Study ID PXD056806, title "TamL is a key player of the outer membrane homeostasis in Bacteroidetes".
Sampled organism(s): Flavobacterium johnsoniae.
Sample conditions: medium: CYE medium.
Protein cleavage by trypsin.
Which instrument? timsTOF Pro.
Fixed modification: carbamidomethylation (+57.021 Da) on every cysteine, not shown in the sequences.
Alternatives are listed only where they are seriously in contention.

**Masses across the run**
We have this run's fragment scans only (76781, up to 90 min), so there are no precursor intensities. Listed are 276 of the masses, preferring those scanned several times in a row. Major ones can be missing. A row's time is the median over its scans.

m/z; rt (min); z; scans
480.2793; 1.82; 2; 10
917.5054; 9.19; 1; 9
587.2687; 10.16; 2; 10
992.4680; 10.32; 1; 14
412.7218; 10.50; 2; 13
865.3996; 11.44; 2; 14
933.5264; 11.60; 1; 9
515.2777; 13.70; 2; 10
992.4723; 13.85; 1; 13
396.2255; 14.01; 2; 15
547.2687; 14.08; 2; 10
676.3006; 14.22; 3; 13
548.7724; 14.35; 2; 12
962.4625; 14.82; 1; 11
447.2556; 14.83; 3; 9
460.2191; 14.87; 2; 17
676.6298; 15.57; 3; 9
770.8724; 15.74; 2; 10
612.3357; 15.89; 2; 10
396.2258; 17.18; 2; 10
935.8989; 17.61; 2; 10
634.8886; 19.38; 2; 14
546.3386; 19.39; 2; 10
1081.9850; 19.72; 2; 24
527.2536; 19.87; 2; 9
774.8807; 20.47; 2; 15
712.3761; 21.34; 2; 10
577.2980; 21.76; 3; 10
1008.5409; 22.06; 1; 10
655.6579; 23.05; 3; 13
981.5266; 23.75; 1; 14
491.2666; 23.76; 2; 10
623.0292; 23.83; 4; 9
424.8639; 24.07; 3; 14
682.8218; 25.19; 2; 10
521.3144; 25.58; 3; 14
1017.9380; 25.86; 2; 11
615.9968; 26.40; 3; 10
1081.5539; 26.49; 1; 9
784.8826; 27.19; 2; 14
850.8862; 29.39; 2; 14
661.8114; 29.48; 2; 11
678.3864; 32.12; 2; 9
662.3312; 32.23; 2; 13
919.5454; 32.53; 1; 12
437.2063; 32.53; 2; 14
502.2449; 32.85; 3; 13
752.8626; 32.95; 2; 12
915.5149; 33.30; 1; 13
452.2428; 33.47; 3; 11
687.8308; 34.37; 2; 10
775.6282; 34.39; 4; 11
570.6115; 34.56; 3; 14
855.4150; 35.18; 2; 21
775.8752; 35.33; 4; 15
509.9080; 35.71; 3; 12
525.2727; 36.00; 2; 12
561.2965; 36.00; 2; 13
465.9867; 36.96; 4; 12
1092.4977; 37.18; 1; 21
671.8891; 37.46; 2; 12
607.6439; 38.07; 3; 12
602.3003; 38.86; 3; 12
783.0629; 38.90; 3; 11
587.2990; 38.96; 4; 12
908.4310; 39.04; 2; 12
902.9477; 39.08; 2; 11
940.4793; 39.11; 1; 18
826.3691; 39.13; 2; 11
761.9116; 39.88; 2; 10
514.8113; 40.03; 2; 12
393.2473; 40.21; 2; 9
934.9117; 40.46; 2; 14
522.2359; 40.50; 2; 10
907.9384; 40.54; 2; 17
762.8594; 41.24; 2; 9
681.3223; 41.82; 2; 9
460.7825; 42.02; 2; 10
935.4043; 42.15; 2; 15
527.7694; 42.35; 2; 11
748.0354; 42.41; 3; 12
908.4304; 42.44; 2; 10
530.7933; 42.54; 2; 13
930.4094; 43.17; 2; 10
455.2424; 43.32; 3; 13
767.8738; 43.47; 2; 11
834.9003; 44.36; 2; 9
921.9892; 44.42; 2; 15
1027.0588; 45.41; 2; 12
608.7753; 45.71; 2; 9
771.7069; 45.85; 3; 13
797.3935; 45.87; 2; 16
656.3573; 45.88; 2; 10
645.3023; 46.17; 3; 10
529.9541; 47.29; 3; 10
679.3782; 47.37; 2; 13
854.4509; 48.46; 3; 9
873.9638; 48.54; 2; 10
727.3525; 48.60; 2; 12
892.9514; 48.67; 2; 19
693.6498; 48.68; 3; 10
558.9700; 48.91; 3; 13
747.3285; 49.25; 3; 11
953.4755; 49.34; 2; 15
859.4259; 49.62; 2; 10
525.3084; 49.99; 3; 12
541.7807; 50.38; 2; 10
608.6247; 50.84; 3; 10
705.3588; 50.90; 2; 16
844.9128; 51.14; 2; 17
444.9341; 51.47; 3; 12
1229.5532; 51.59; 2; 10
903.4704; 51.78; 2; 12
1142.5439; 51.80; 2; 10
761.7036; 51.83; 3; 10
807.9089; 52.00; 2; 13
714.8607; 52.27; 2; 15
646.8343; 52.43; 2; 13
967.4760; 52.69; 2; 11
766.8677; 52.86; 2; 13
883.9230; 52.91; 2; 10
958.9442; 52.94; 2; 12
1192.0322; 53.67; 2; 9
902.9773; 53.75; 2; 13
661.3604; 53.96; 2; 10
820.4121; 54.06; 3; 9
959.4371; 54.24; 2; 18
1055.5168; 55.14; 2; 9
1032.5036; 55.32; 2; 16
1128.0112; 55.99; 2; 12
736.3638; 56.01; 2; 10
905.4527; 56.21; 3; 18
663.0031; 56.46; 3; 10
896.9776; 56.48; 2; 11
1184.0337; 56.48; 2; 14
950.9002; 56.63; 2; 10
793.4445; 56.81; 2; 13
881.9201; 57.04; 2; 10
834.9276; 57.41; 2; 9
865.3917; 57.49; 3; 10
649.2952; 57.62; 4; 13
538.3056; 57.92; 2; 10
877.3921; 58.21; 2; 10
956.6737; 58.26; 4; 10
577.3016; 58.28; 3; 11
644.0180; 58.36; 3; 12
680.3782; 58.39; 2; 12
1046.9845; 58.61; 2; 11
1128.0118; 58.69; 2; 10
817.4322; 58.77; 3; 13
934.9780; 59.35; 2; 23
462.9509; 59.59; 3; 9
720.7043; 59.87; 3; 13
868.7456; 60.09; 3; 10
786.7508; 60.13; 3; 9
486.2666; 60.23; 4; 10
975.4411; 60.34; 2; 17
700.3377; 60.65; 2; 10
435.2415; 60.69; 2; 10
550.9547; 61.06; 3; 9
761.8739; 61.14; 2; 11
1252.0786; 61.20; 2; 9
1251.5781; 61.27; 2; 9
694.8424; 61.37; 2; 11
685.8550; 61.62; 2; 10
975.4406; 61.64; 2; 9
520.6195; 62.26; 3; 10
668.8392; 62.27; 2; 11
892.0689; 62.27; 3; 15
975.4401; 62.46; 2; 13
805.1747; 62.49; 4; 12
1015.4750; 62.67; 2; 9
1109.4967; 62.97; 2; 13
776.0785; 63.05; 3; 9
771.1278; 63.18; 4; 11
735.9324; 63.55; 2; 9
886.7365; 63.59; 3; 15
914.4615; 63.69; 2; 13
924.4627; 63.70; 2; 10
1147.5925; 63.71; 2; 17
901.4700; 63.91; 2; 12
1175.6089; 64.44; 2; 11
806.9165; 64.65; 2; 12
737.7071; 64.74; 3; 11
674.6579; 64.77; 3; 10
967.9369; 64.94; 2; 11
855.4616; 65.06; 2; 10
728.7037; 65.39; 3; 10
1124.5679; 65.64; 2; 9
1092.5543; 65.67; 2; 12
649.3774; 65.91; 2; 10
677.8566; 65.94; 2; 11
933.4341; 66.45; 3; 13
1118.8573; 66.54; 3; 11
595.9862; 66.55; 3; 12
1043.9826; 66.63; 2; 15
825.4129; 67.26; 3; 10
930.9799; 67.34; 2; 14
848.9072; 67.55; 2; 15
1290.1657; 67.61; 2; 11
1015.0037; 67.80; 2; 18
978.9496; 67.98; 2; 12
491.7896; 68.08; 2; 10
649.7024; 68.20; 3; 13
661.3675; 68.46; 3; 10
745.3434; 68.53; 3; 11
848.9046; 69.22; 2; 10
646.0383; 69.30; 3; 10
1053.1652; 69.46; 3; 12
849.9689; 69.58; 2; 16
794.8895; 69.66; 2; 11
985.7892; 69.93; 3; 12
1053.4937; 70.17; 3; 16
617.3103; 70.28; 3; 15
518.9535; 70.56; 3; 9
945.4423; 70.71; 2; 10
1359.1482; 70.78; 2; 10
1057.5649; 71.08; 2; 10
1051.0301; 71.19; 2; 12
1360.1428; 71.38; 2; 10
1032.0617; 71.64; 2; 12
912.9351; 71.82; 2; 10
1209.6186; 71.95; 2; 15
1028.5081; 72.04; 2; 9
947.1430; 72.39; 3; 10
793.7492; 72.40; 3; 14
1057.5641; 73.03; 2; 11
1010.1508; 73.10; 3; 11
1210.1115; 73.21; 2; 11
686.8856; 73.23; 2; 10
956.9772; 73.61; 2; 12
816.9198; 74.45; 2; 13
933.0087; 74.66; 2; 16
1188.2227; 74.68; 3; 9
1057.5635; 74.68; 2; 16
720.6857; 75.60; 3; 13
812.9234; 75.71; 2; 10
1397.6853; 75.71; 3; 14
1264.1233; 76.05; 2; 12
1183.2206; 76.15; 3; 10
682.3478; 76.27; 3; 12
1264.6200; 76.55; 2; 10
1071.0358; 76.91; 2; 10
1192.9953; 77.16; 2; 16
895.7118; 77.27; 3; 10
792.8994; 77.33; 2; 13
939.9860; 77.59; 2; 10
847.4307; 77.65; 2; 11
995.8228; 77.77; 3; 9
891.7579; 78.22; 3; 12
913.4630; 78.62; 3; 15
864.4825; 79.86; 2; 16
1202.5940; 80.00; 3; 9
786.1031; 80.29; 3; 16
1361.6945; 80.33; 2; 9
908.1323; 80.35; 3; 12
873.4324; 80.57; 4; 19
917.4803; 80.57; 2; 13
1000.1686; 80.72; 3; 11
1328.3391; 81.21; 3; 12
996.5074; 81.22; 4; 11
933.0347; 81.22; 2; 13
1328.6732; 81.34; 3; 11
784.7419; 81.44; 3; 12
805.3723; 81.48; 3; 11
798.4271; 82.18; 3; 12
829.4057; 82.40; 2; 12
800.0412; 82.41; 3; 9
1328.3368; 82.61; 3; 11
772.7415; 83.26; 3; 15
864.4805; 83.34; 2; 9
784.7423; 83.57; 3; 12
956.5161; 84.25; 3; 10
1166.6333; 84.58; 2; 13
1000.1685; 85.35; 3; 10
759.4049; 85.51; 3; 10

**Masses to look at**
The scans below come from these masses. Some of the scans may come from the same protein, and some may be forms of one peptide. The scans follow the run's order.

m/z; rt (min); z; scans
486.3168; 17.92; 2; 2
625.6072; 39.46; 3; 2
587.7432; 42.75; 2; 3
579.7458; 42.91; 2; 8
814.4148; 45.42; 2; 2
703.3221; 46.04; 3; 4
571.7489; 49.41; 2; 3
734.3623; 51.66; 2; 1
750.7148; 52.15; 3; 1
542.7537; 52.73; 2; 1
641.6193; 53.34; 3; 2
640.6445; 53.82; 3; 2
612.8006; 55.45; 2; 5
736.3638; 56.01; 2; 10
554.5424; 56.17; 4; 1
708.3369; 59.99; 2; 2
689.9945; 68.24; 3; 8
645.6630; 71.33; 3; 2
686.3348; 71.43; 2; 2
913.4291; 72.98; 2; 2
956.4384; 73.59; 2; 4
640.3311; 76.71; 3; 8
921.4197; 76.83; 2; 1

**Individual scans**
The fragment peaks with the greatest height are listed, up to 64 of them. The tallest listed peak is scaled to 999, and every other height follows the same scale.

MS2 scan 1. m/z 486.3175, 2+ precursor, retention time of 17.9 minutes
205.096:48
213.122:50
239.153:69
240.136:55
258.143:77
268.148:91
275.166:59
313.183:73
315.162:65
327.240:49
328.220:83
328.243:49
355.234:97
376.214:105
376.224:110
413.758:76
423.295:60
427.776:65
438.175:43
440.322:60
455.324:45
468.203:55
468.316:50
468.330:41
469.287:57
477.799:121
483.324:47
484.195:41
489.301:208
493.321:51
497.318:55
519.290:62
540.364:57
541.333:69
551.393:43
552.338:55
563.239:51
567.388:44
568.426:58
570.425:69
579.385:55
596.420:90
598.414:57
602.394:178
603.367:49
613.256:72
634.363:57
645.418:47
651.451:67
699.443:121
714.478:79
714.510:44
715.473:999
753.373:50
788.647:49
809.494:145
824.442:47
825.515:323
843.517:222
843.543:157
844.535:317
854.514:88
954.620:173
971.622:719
What it could be: {"LQKIITQK": 0.70, "anything else": 0.30}
Source protein: RagB/SusD domain protein (Fjoh_4558, A5FB66), if the peptide is right
Marked peaks: precursor 971.622, b7 825.515, y4 489.301, y5 602.394, precursor-NH3^2+ 477.799, y3 376.224, b5 596.420, y2-NH3 258.143, y2 275.166, b5-NH3 579.385, b4 483.324

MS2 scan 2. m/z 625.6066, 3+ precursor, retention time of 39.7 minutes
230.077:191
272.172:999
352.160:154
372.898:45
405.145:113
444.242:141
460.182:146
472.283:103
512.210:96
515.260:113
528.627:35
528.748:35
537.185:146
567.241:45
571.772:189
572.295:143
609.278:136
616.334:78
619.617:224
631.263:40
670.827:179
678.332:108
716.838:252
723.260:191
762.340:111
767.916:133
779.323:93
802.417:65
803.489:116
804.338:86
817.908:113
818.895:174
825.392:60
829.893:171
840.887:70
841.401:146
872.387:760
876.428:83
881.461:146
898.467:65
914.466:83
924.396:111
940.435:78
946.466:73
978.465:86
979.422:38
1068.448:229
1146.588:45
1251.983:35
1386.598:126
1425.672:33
What it could be: {"MSADMESIM[Oxidation]KGYQDPR": 0.70, "MSADM[Oxidation]ESIMKGYQDPR": 0.20}
Localization is not certain.
Source protein: RagB/SusD domain protein (Fjoh_4558, A5FB66)
Marked peaks, assuming the first: y2 272.172, y15^2+ 872.387, b4 405.145, y4 515.260, y5 678.332, y10-CH4SO 1146.588

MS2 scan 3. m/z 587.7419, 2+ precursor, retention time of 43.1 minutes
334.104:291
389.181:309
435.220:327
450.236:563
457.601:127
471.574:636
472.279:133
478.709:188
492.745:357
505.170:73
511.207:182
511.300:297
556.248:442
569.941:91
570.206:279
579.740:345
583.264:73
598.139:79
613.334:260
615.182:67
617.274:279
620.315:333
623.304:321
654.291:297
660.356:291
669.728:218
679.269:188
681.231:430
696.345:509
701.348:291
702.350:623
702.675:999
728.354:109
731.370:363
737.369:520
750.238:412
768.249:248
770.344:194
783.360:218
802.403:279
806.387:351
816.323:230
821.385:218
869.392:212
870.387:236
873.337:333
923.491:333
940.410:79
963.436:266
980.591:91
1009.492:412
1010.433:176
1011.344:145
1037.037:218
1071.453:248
What it could be: {"MSADM[Oxidation]ESIM[Oxidation]K": 0.85, "anything else": 0.15}
Source protein: RagB/SusD domain protein (Fjoh_4558, A5FB66)
Marked peaks: b6 681.231, b7-H2O 750.238, y5 623.304, b7 768.249, y6 770.344, y8^2+ 478.709

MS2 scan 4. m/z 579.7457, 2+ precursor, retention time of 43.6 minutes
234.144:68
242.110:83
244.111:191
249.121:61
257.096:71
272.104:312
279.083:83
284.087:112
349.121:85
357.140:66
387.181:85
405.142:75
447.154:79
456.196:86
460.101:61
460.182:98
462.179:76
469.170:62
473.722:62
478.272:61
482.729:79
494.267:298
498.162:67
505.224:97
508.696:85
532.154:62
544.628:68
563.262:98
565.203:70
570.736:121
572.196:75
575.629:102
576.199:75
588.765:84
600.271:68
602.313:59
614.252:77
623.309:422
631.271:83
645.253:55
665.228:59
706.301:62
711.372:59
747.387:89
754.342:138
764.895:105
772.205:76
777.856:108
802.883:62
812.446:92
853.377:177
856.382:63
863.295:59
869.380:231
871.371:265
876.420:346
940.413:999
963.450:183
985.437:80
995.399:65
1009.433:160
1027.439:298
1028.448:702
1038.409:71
Against scan 3, the neutral mass is about 15.99 Da lighter. Recurring here: scan 3's y5. Shifted by that mass: scan 3's b6 to 665.228, y6 to 754.342.
What it could be: {"MSADMESIM[Oxidation]K": 0.99}
Source protein: RagB/SusD domain protein (Fjoh_4558, A5FB66)
Marked peaks: y8 940.413, y5 623.309, y8-CH4SO 876.420, b3-H2O 272.104, y4 494.267, y9 1027.439, y7 869.380, y9-CH4SO 963.450, y9-H2O 1009.433, y6 754.342, precursor-H2O^2+ 570.736, y9-H2O^2+ 505.224, int(ADME) 447.154, b4 405.142, b6 665.228

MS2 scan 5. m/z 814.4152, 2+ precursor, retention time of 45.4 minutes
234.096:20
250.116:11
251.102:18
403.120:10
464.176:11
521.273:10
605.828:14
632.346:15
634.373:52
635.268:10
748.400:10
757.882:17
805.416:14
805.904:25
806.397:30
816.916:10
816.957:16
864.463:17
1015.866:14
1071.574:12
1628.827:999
What it could be: {"NYSGGAITTEFGVRR": 0.60, "anything else": 0.40}
Source protein: RagB/SusD domain protein (Fjoh_4558, A5FB66), if the peptide is right
Marked peaks: y5 634.373, precursor-NH3^2+ 805.904, y7 864.463, y12^2+ 632.346, precursor-H2O^2+ 805.416, a2 250.116, y14-H2O^2+ 748.400

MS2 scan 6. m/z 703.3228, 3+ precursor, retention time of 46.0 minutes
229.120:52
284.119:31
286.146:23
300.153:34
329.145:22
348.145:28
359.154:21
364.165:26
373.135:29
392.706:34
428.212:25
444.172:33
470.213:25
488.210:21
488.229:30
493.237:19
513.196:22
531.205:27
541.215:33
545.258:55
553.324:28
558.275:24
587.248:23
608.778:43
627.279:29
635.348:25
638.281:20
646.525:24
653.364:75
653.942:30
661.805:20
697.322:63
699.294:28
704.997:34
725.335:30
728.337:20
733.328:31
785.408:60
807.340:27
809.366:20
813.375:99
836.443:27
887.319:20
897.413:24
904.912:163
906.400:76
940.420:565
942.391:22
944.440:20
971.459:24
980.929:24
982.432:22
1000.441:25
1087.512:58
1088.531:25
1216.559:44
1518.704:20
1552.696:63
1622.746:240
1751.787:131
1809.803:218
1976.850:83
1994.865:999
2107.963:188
What it could be: {"IDAGEASTFESTDMTGYKGK": 0.90}
Source protein: RagB/SusD domain protein (Fjoh_4558, A5FB66)
Marked peaks: y19 1994.865, y18^2+ 940.420, y15 1622.746, precursor 2107.963, y17^2+ 904.912, y16 1751.787, y19-H2O 1976.850, y6 653.364, precursor-H2O^3+ 697.322, y10 1087.512, b2 229.120, y11 1216.559, y11^2+ 608.778, b3 300.153, y7^2+ 392.706, int(DAGE) 373.135, y6-H2O 635.348, int(AGEA) 329.145

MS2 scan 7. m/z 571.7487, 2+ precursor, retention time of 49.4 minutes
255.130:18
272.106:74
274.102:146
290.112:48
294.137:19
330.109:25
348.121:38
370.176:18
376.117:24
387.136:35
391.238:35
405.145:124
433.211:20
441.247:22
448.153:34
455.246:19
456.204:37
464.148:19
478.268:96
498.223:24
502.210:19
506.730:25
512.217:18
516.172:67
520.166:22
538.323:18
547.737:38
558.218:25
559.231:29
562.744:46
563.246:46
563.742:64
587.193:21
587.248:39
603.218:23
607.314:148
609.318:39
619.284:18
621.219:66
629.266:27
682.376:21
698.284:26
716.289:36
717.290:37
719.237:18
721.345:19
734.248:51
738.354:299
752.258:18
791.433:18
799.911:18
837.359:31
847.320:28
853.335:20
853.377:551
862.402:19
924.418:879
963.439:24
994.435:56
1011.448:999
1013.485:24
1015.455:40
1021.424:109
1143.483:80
Compared with scan 4, this peptide measures about 15.99 Da lighter. The peaks in common include that scan's b4. Shifted by that mass: scan 4's y4 to 478.268, y5 to 607.314, y6 to 738.354, y7 to 853.377, y8 to 924.418.
What it could be: {"MSADMESIMK": 0.99}
Source protein: RagB/SusD domain protein (Fjoh_4558, A5FB66)
Marked peaks: y9 1011.448, y8 924.418, y7 853.377, y6 738.354, y5 607.314, int(SAD) 274.102, b4 405.145, y4 478.268, b3-H2O 272.106, precursor-H2O^2+ 13C2 563.742, y9-NH3 994.435, b7-H2O 734.248, b3 290.112, precursor-H2O^2+ 13C 563.246, precursor-H2O^2+ 562.744, int(MES) 348.121, b4-H2O 387.136, y3 391.238, b8-H2O 847.320, int(DME) 376.117, b7 752.258

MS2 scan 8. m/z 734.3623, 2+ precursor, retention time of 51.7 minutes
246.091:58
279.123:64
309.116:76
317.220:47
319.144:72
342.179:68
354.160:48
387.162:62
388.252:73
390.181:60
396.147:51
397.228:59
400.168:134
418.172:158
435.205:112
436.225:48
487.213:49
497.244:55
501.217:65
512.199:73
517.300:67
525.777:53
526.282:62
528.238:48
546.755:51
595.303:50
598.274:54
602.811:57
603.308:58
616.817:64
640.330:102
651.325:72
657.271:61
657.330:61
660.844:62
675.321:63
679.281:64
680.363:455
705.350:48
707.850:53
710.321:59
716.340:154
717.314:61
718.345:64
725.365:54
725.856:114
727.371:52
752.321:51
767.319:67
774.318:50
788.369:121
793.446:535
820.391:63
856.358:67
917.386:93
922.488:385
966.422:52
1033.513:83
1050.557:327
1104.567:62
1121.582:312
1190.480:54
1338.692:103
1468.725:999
What it could be: {"MGGTAQELYEAGIK": 0.99}
Source protein: RagB/SusD domain protein (Fjoh_4558, A5FB66)
Marked peaks: y7 793.446, y6 680.363, y8 922.488, y9 1050.557, y10 1121.582, b5 418.172, b5-H2O 400.168, b8 788.369, precursor-NH3^2+ 725.856, y12^2+ 640.330, y9-NH3 1033.513, y4 388.252, y5 517.300, y9^2+ 13C 526.282, y10-NH3 1104.567, b7-H2O 657.271, a5 390.181, y7^2+ 397.228, b3 246.091, y11-NH3^2+ 603.308, y11-H2O^2+ 602.811, precursor-H2O^2+ 725.365, y9^2+ 525.777, y3 317.220

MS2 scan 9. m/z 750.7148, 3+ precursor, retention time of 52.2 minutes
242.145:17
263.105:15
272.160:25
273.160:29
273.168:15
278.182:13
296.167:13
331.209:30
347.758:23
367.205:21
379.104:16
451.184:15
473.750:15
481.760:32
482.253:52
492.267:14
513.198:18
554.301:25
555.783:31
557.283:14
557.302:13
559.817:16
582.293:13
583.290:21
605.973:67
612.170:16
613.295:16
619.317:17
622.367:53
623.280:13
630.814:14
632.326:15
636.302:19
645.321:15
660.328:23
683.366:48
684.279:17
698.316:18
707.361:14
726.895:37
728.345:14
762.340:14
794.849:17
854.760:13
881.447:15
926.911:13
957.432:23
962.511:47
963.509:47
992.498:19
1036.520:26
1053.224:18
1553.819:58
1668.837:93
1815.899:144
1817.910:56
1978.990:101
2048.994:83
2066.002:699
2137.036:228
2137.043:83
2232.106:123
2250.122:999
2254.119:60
What it could be: {"LASYFDTSKQFPNEYKGVR": 0.50, "IASYFDTSKQFPNEYKGVR": 0.50}
Mass alone cannot separate the I and L versions.
Source protein: RagB/SusD domain protein (Fjoh_4558, A5FB66)
Marked peaks, assuming the first: precursor 2250.122, y17 2066.002, y18 2137.036, y15 1815.899, y16 1978.990, y14 1668.837, y17-NH3 2048.994, y13 1553.819, y5 622.367, y11^2+ 683.366, y8 962.511, y8 13C 963.509, y12^2+ 726.895, y8^2+ 481.760, y3 331.209, b3 272.160, a5 554.301, y16^3+ 660.328, y6-H2O^2+ 367.205, b11-NH3^2+ 636.302, int(SYFD) 513.198, y10^2+ 619.317, int(FDTS) 451.184, int(FD) 263.105, b5 582.293

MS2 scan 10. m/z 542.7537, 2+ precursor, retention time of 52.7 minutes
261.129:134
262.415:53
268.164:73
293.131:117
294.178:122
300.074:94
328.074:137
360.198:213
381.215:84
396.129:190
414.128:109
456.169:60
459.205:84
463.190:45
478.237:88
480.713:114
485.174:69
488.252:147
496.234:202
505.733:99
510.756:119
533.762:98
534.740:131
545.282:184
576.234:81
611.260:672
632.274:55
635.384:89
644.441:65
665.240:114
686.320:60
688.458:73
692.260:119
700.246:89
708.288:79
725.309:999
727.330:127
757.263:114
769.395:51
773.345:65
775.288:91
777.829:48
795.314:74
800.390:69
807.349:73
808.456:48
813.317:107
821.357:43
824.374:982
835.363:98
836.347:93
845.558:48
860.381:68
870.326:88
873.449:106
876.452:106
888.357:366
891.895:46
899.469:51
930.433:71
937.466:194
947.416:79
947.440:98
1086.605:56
What it could be: {"M[Oxidation]LVNDDSFK": 0.99}
Source protein: RagB/SusD domain protein (Fjoh_4558, A5FB66)
Marked peaks: y6 725.309, y7 824.374, y5 611.260, b3 360.198, y4 496.234, y8 937.466, b2 261.129, b7-CH4SO 727.330, y2 294.178, precursor-CH4SO^2+ 510.756, y4-H2O 478.237, y3 381.215, y6-NH3 708.288, y7-NH3 807.349

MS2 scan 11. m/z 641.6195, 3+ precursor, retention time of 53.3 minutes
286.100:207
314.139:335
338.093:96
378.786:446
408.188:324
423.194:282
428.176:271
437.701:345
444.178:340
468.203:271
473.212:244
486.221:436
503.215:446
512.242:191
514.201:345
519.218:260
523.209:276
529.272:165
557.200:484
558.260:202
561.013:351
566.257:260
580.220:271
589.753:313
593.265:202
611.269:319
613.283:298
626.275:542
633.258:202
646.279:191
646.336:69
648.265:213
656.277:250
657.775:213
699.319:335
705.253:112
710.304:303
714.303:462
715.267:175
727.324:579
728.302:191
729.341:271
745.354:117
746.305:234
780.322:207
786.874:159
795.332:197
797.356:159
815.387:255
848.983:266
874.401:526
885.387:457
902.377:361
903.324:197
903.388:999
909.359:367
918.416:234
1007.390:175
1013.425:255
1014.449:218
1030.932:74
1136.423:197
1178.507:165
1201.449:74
What it could be: {"IDAGEASTFESTDMTGYK": 0.90}
Source protein: RagB/SusD domain protein (Fjoh_4558, A5FB66)
Marked peaks: b8-H2O 727.324, b7-H2O 626.275, b9-H2O 874.401, y6 714.303, b5 486.221, y8 902.377, y7^2+ 408.188, y10^2+ 589.753, y13-H2O^2+ 710.304, b5-H2O 468.203, y9-H2O 1013.425, y10 1178.507, y7-H2O 797.356

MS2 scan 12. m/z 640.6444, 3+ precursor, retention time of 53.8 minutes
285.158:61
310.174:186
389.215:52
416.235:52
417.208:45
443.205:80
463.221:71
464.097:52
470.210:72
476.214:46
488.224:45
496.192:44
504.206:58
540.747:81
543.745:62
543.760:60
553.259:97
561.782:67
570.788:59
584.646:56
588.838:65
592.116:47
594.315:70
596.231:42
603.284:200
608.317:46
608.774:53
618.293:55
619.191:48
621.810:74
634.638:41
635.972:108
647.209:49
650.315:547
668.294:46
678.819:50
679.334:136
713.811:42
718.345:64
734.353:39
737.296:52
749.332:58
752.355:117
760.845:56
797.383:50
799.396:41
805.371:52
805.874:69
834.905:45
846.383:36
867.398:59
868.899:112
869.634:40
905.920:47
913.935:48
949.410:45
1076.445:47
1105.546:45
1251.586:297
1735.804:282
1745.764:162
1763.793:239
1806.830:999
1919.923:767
What it could be: {"LAS[Dehydrated]YFDTSKQFPNEYK": 0.45, "IAS[Dehydrated]YFDTSKQFPNEYK": 0.45, "anything else": 0.10}
Mass alone cannot separate the I and L versions.
Source protein: RagB/SusD domain protein (Fjoh_4558, A5FB66)
Marked peaks, assuming the first: y15 1806.830, y5 650.315, y14 1735.804, y2 310.174, y12^2+ 752.355, y4 553.259, y7^2+ 463.221, b14^2+ 805.874, y9-H2O^2+ 561.782, y9^2+ 570.788, b8 867.398, int(PNEY) 504.206, a4 389.215, y11^2+ 678.819, y6 797.383, b4 417.208, b10-H2O 1105.546, precursor-H2O^3+ 634.638

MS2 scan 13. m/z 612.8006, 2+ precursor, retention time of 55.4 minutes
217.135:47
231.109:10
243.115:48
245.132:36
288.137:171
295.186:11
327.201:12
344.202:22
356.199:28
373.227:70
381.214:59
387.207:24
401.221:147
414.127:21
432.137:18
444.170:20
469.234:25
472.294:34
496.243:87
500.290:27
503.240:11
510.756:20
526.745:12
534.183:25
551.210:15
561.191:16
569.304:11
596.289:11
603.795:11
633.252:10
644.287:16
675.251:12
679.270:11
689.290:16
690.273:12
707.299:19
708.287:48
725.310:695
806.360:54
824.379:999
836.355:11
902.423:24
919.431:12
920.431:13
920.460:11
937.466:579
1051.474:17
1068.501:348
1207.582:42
Compared with scan 10, this peptide measures about 140.09 Da heavier. The peaks in common include that scan's y3, y4, y6, y7 and y8. Moved by the same mass: scan 10's b2 to 401.221 (b4 here), b3 to 500.290 (b5 here).
What it could be: {"GVMLVNDDSFK": 0.99}
Source protein: RagB/SusD domain protein (Fjoh_4558, A5FB66)
Marked peaks: y7 824.379, y6 725.310, y8 937.466, y9 1068.501, b3 288.137, b4 401.221, y4 496.243, a4 373.227, y3 381.214, y7-H2O 806.360, y6-NH3 708.287, int(ML-CO) 217.135, int(ML) 245.132, a5 472.294, b5 500.290, y8^2+ 469.234, int(VML) 344.202, int(VNDD) 444.170, y6-H2O 707.299, int(NDDS) 432.137, y9-NH3 1051.474, y8-NH3 920.431, int(LVN) 327.201, precursor-H2O^2+ 603.795

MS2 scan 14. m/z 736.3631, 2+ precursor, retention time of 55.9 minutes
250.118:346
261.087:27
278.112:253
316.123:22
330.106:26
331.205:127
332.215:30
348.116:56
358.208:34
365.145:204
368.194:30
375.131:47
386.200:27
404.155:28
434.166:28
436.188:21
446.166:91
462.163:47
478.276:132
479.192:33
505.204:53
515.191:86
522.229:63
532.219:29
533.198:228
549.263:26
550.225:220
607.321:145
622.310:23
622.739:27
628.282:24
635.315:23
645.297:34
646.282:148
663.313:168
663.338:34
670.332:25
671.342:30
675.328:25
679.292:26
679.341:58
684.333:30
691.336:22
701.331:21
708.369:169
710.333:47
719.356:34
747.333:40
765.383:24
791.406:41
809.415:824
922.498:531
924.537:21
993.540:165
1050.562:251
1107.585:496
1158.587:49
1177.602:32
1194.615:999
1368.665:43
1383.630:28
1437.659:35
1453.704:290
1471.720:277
What it could be: {"NYSGGAITTEFGVR": 0.99}
Source protein: RagB/SusD domain protein (Fjoh_4558, A5FB66)
Marked peaks: y12 1194.615, y7 809.415, y8 922.498, y11 1107.585, a2 250.118, precursor 1471.720, b2 278.112, y10 1050.562, b6-NH3 533.198, b6 550.225, b3 365.145, y6 708.369, b7 663.313, y9 993.540, b7-NH3 646.282, y5 607.321, y4 478.276, y3 331.205, a6 522.229, y13^2+ 679.341, b3-NH3 348.116, b5-NH3 462.163, y7-H2O 791.406, b8-NH3 747.333, b7-H2O 645.297, b5 479.192, y12-NH3 1177.602, b6-H2O 532.219, b4-H2O 404.155, b2-NH3 261.087, y13-H2O^2+ 670.332, a7 635.315, y6-NH3 691.336

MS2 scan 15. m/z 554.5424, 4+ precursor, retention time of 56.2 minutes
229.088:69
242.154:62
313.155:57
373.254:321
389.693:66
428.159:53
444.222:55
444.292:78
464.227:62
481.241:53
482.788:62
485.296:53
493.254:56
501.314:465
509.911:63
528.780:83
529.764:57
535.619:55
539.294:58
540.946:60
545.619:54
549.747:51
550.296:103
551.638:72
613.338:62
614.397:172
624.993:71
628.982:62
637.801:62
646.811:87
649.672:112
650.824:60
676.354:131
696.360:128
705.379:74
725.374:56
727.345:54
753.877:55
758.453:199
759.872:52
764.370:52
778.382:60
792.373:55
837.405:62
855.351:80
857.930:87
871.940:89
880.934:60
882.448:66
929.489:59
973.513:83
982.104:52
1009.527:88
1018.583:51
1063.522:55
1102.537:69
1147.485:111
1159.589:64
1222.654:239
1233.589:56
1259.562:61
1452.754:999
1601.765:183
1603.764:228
What it could be: {"TGIAISGKSDHQDFSGIGAVVR": 0.90}
Source protein: RagB/SusD domain protein (Fjoh_4558, A5FB66)
Marked peaks: y5 501.314, y3 373.254, y8 758.453, b16 1601.765, y6 614.397, precursor-NH3^4+ 550.296, y17-NH3^2+ 871.940, b13-H2O^2+ 646.811, b17^2+ 857.930, y4 444.292, y21^3+ 705.379, y18^3+ 624.993, b16-H2O^2+ 792.373, b15-NH3^2+ 764.370

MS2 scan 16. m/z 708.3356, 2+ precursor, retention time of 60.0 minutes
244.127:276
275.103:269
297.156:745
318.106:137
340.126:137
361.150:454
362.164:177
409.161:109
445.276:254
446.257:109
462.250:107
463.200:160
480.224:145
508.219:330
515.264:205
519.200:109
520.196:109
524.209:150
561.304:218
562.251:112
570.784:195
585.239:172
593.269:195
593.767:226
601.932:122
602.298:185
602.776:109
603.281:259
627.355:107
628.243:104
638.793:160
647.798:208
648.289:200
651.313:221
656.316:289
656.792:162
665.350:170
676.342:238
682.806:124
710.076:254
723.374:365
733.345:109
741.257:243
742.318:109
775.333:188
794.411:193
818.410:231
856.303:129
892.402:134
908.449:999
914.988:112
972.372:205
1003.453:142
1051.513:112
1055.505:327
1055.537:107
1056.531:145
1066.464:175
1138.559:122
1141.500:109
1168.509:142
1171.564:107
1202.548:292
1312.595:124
What it could be: {"NVM[Oxidation]FNAYDIANK": 0.99}
Source protein: RagB/SusD domain protein (Fjoh_4558, A5FB66)
Marked peaks: y8 908.449, b3-CH4SO 297.156, b3 361.150, y6 723.374, b4 508.219, y9 1055.505, y10 1202.548, y2-NH3 244.127, y4 445.276, y10-NH3^2+ 13C 593.767, y11^2+ 651.313, y10-NH3^2+ 593.269, y7 794.411, b9-H2O 1066.464, a4 480.224

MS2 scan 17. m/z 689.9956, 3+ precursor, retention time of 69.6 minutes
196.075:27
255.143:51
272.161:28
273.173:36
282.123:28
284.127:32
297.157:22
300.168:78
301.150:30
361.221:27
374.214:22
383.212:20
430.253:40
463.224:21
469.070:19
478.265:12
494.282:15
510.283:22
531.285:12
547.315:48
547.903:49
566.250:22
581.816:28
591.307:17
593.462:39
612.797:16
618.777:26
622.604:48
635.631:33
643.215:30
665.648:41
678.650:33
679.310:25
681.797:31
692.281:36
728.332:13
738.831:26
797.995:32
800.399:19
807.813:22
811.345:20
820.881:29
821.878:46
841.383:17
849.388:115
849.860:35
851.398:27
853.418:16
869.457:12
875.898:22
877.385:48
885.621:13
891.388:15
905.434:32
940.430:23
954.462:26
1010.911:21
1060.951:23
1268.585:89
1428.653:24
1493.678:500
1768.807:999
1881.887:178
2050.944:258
What it could be: {"WIAGFPEGQEAWSDYRR": 0.90}
Source protein: RagB/SusD domain protein (Fjoh_4558, A5FB66)
Marked peaks: y15 1768.807, y12 1493.678, y16 1881.887, y14^2+ 849.388, b2 300.168, int(PEG) 284.127, y13^2+ 820.881, y12-NH3^2+ 738.831, y5-NH3 679.310, y15-H2O^2+ 875.898, y3 494.282

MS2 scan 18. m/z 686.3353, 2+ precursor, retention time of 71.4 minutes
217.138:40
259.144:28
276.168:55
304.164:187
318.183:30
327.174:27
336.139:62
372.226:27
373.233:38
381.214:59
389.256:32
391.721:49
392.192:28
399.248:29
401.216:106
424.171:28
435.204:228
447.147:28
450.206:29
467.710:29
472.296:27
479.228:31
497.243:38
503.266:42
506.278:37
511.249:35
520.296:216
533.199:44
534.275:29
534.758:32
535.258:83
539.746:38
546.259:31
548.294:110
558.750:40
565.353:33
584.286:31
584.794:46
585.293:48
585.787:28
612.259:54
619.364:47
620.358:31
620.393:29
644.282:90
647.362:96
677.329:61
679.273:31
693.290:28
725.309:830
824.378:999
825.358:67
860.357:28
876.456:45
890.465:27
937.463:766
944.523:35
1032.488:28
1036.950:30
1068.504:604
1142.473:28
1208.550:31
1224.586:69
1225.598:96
Relative to scan 13, this peptide measures about 147.07 Da heavier. The peaks in common include scan 13's y3, y6, y7, y8 and y9. Moved by the same mass: that scan's b3 to 435.204 (b4 here), b4 to 548.294 (b5 here), b5 to 647.362 (b6 here).
What it could be: {"FGVMLVNDDSFK": 0.99}
Source protein: RagB/SusD domain protein (Fjoh_4558, A5FB66)
Marked peaks: y7 824.378, y6 725.309, y8 937.463, y9 1068.504, b4 435.204, a5 520.296, b3 304.164, b5 548.294, b6 647.362, y11 13C 1225.598, y11 1224.586, precursor-H2O^2+ 677.329, y3 381.214, a3 276.168, a6 619.364, y9^2+ 534.758, y10^2+ 584.286, b11-NH3 1208.550

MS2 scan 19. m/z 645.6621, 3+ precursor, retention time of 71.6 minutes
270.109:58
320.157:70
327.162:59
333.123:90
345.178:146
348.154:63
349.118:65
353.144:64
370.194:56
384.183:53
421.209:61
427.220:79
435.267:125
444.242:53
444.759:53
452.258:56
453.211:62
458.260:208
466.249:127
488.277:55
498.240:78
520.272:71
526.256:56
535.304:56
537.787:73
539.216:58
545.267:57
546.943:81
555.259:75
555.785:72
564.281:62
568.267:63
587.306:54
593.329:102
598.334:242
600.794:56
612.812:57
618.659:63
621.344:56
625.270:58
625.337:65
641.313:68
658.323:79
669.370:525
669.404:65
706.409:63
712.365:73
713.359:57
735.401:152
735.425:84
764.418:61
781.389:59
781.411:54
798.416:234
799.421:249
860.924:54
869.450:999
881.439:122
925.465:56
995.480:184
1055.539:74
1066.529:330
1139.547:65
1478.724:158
What it could be: {"SKEIYLM[Oxidation]NAAEAYFLR": 0.99}
Source protein: RagB/SusD domain protein (Fjoh_4558, A5FB66)
Marked peaks: y7 869.450, y5 669.370, b9 1066.529, y4 598.334, y6 798.416, b4 458.260, b8 995.480, b3 345.178, y3 435.267, b7 881.439, int(M[Oxidation]NA) 333.123, b8^2+ 498.240, b3-H2O 327.162, y6-NH3 781.389

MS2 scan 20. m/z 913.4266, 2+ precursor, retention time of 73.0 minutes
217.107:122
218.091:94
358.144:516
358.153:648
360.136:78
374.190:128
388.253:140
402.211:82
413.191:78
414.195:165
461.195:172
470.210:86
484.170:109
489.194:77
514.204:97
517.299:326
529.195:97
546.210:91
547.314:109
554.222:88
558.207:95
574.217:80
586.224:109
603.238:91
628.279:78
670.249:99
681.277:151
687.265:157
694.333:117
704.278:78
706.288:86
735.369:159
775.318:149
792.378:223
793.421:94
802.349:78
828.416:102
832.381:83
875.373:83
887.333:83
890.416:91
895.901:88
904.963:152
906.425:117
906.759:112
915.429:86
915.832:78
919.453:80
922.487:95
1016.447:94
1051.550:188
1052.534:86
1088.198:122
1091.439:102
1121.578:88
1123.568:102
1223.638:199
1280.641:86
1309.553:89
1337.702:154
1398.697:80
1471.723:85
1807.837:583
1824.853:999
Against scan 8, the neutral mass is about 358.13 Da heavier. Shared peaks include scan 8's y4, y5 and y8.
What it could be: {"GWNMGGTAQ[Deamidated]ELYEAGIK": 0.98}
Source protein: RagB/SusD domain protein (Fjoh_4558, A5FB66)
Marked peaks: b3 358.153, y5 517.299, y11 1223.638, y9 1051.550, a4 461.195, b7-NH3 687.265, b8 775.318, y4 388.253, b5-NH3 529.195, y8 922.487, b5 546.210, b6 603.238, b12 1309.553, y12 1280.641, b9-NH3 887.333, int(NMGG) 360.136, b7 704.278, b4 489.194

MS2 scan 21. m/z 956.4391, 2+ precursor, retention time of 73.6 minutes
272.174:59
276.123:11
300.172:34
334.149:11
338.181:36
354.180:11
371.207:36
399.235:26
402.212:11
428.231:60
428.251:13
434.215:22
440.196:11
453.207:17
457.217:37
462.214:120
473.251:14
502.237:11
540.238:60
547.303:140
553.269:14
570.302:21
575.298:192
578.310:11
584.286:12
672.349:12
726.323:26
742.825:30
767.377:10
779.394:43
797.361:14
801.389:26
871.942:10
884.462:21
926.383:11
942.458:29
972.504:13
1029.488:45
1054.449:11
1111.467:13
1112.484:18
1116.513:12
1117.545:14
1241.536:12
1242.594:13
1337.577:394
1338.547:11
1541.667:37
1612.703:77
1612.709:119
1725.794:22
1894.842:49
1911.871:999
Compared with scan 17, this peptide measures about 156.10 Da lighter. Recurring here: that scan's b2. Shifted by that mass, divided by the ion's charge: that scan's y3 to 338.181 (y2 here), y12 to 1337.577 (y11 here), y13^2+ to 742.825 (y12^2+ here), y15 to 1612.703 (y14 here), y16 to 1725.794 (y15 here).
What it could be: {"WIAGFPEGQEAWSDYR": 0.99}
Source protein: RagB/SusD domain protein (Fjoh_4558, A5FB66)
Marked peaks: precursor 1911.871, y11 1337.577, b5 575.298, a5 547.303, y14 1612.703, y4 540.238, b4 428.231, a2 272.174, y13 1541.667, y2 338.181, b3 371.207, b2 300.172, y12^2+ 742.825, b7 801.389, y5 726.323, y15 1725.794, y3 453.207, y6 797.361, y9 1111.467, b6 672.349, y8 1054.449, y7 926.383
Likely interfering peptide: GNWVLTNVSYPGSDYIK, 2+, precursor 956.97. Ions: b4 457.217, b5 570.302, y7 779.394, b8 884.462, y8 942.458, y9 1029.488, y11 1242.594

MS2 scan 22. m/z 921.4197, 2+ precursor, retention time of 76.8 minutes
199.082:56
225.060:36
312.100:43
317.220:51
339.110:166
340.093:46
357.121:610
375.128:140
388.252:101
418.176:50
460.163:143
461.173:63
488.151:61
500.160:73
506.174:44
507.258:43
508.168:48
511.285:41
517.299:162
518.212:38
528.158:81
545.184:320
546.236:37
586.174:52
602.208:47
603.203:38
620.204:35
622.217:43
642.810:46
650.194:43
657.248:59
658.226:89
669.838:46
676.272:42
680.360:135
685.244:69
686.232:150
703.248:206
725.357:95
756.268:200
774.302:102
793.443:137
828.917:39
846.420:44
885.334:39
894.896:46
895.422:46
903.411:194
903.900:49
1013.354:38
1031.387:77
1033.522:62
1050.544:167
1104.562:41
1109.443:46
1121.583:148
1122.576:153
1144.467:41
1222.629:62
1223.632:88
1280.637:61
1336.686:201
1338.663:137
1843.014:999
Relative to scan 8, the neutral mass is about 374.11 Da heavier. Recurring here: that scan's y3, y4, y5, y6, y7, y9 and y10. Shifted by that mass: scan 8's b3 to 620.204 (b6 here).
What it could be: {"GW[Oxidation]N[Deamidated]MGGTAQELYEAGIK": 0.70, "GWN[Deamidated]M[Oxidation]GGTAQELYEAGIK": 0.30}
Localization is not certain.
Source protein: RagB/SusD domain protein (Fjoh_4558, A5FB66)
Marked peaks, assuming the first: b3-H2O 357.121, b5-H2O 545.184, b7-H2O 703.248, y13 1336.686, y9 1050.544, y5 517.299, y10 1121.583, b3 375.128, y7 793.443, y6 680.360, b8-H2O 774.302, y4 388.252, y14-H2O^2+ 725.357, y11 13C 1223.632, b10-H2O 1031.387, y9-NH3 1033.522, y11 1222.629, b4-H2O 488.151, y3 317.220, b6-H2O 602.208, b4 506.174, b11-H2O 1144.467, y10-NH3 1104.562, b6 620.204

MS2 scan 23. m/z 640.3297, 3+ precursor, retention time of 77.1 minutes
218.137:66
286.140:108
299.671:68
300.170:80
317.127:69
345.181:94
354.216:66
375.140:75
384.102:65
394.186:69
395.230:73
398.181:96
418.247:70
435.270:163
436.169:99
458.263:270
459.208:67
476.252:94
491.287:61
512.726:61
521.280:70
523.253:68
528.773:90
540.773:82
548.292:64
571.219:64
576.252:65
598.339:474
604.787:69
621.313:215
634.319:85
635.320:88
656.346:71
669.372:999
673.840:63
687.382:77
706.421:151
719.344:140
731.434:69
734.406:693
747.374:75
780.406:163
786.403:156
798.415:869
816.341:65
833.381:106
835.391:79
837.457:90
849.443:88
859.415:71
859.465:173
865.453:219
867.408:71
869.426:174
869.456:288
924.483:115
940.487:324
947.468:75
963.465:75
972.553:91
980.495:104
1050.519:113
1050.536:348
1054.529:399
Against scan 19, the neutral mass is about 16.00 Da lighter. Shared peaks include that scan's b3, b4, y3, y4, y5, y6 and y7. Shifted by that mass: that scan's b7 to 865.453, b9 to 1050.536.
What it could be: {"SKEIYLMNAAEAYFLR": 0.99}
Source protein: RagB/SusD domain protein (Fjoh_4558, A5FB66)
Marked peaks: y5 669.372, y6 798.415, b6 734.406, y4 598.339, y9 1054.529, b9 1050.536, y8 940.487, y7 869.456, b4 458.263, b7 865.453, b5 621.313, y3 435.270, y6-H2O 780.406, b3 345.181, a7 837.457, precursor-H2O^3+ 634.319, y3-NH3 418.247, int(IYLM) 521.280, int(MNA) 317.127, y4^2+ 299.671, y3^2+ 218.137

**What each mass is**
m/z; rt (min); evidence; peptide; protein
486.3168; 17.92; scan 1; LQKIITQK (uncertain); RagB/SusD domain protein (A5FB66), if the peptide is right
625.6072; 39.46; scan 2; MSADMESIM[Oxidation]KGYQDPR (site uncertain); RagB/SusD domain protein (A5FB66)
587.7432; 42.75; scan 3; MSADM[Oxidation]ESIM[Oxidation]K; RagB/SusD domain protein (A5FB66)
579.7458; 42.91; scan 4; MSADMESIM[Oxidation]K; RagB/SusD domain protein (A5FB66)
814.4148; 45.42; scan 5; NYSGGAITTEFGVRR (uncertain); RagB/SusD domain protein (A5FB66), if the peptide is right
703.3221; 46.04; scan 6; IDAGEASTFESTDMTGYKGK; RagB/SusD domain protein (A5FB66)
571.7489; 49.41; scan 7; MSADMESIMK; RagB/SusD domain protein (A5FB66)
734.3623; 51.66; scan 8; MGGTAQELYEAGIK; RagB/SusD domain protein (A5FB66)
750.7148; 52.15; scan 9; LASYFDTSKQFPNEYKGVR (I or L uncertain); RagB/SusD domain protein (A5FB66)
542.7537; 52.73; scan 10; M[Oxidation]LVNDDSFK; RagB/SusD domain protein (A5FB66)
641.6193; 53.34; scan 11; IDAGEASTFESTDMTGYK; RagB/SusD domain protein (A5FB66)
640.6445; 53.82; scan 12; LAS[Dehydrated]YFDTSKQFPNEYK (I or L uncertain); RagB/SusD domain protein (A5FB66)
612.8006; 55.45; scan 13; GVMLVNDDSFK; RagB/SusD domain protein (A5FB66)
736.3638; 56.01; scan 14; NYSGGAITTEFGVR; RagB/SusD domain protein (A5FB66)
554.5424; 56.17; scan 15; TGIAISGKSDHQDFSGIGAVVR; RagB/SusD domain protein (A5FB66)
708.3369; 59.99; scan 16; NVM[Oxidation]FNAYDIANK; RagB/SusD domain protein (A5FB66)
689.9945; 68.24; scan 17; WIAGFPEGQEAWSDYRR; RagB/SusD domain protein (A5FB66)
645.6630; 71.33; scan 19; SKEIYLM[Oxidation]NAAEAYFLR; RagB/SusD domain protein (A5FB66)
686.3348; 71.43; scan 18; FGVMLVNDDSFK; RagB/SusD domain protein (A5FB66)
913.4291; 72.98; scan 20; GWNMGGTAQ[Deamidated]ELYEAGIK; RagB/SusD domain protein (A5FB66)
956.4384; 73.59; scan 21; WIAGFPEGQEAWSDYR; RagB/SusD domain protein (A5FB66)
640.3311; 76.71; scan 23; SKEIYLMNAAEAYFLR; RagB/SusD domain protein (A5FB66)
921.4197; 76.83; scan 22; GW[Oxidation]N[Deamidated]MGGTAQELYEAGIK (site uncertain); RagB/SusD domain protein (A5FB66)

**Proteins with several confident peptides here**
- Scans 2, 3, 4, 6, 7, 8, 9, 10, 11, 12, 13, 14, 15, 16, 17, 18, 19, 20, 21, 22 and 23: 17 peptides of RagB/SusD domain protein (Fjoh_4558, A5FB66). These scans cover residues 114-125, 194-213, 252-263, 285-357, 364-380, 443-459 and 471-484 of its 526 residues. Scans 1 and 5 may belong here too.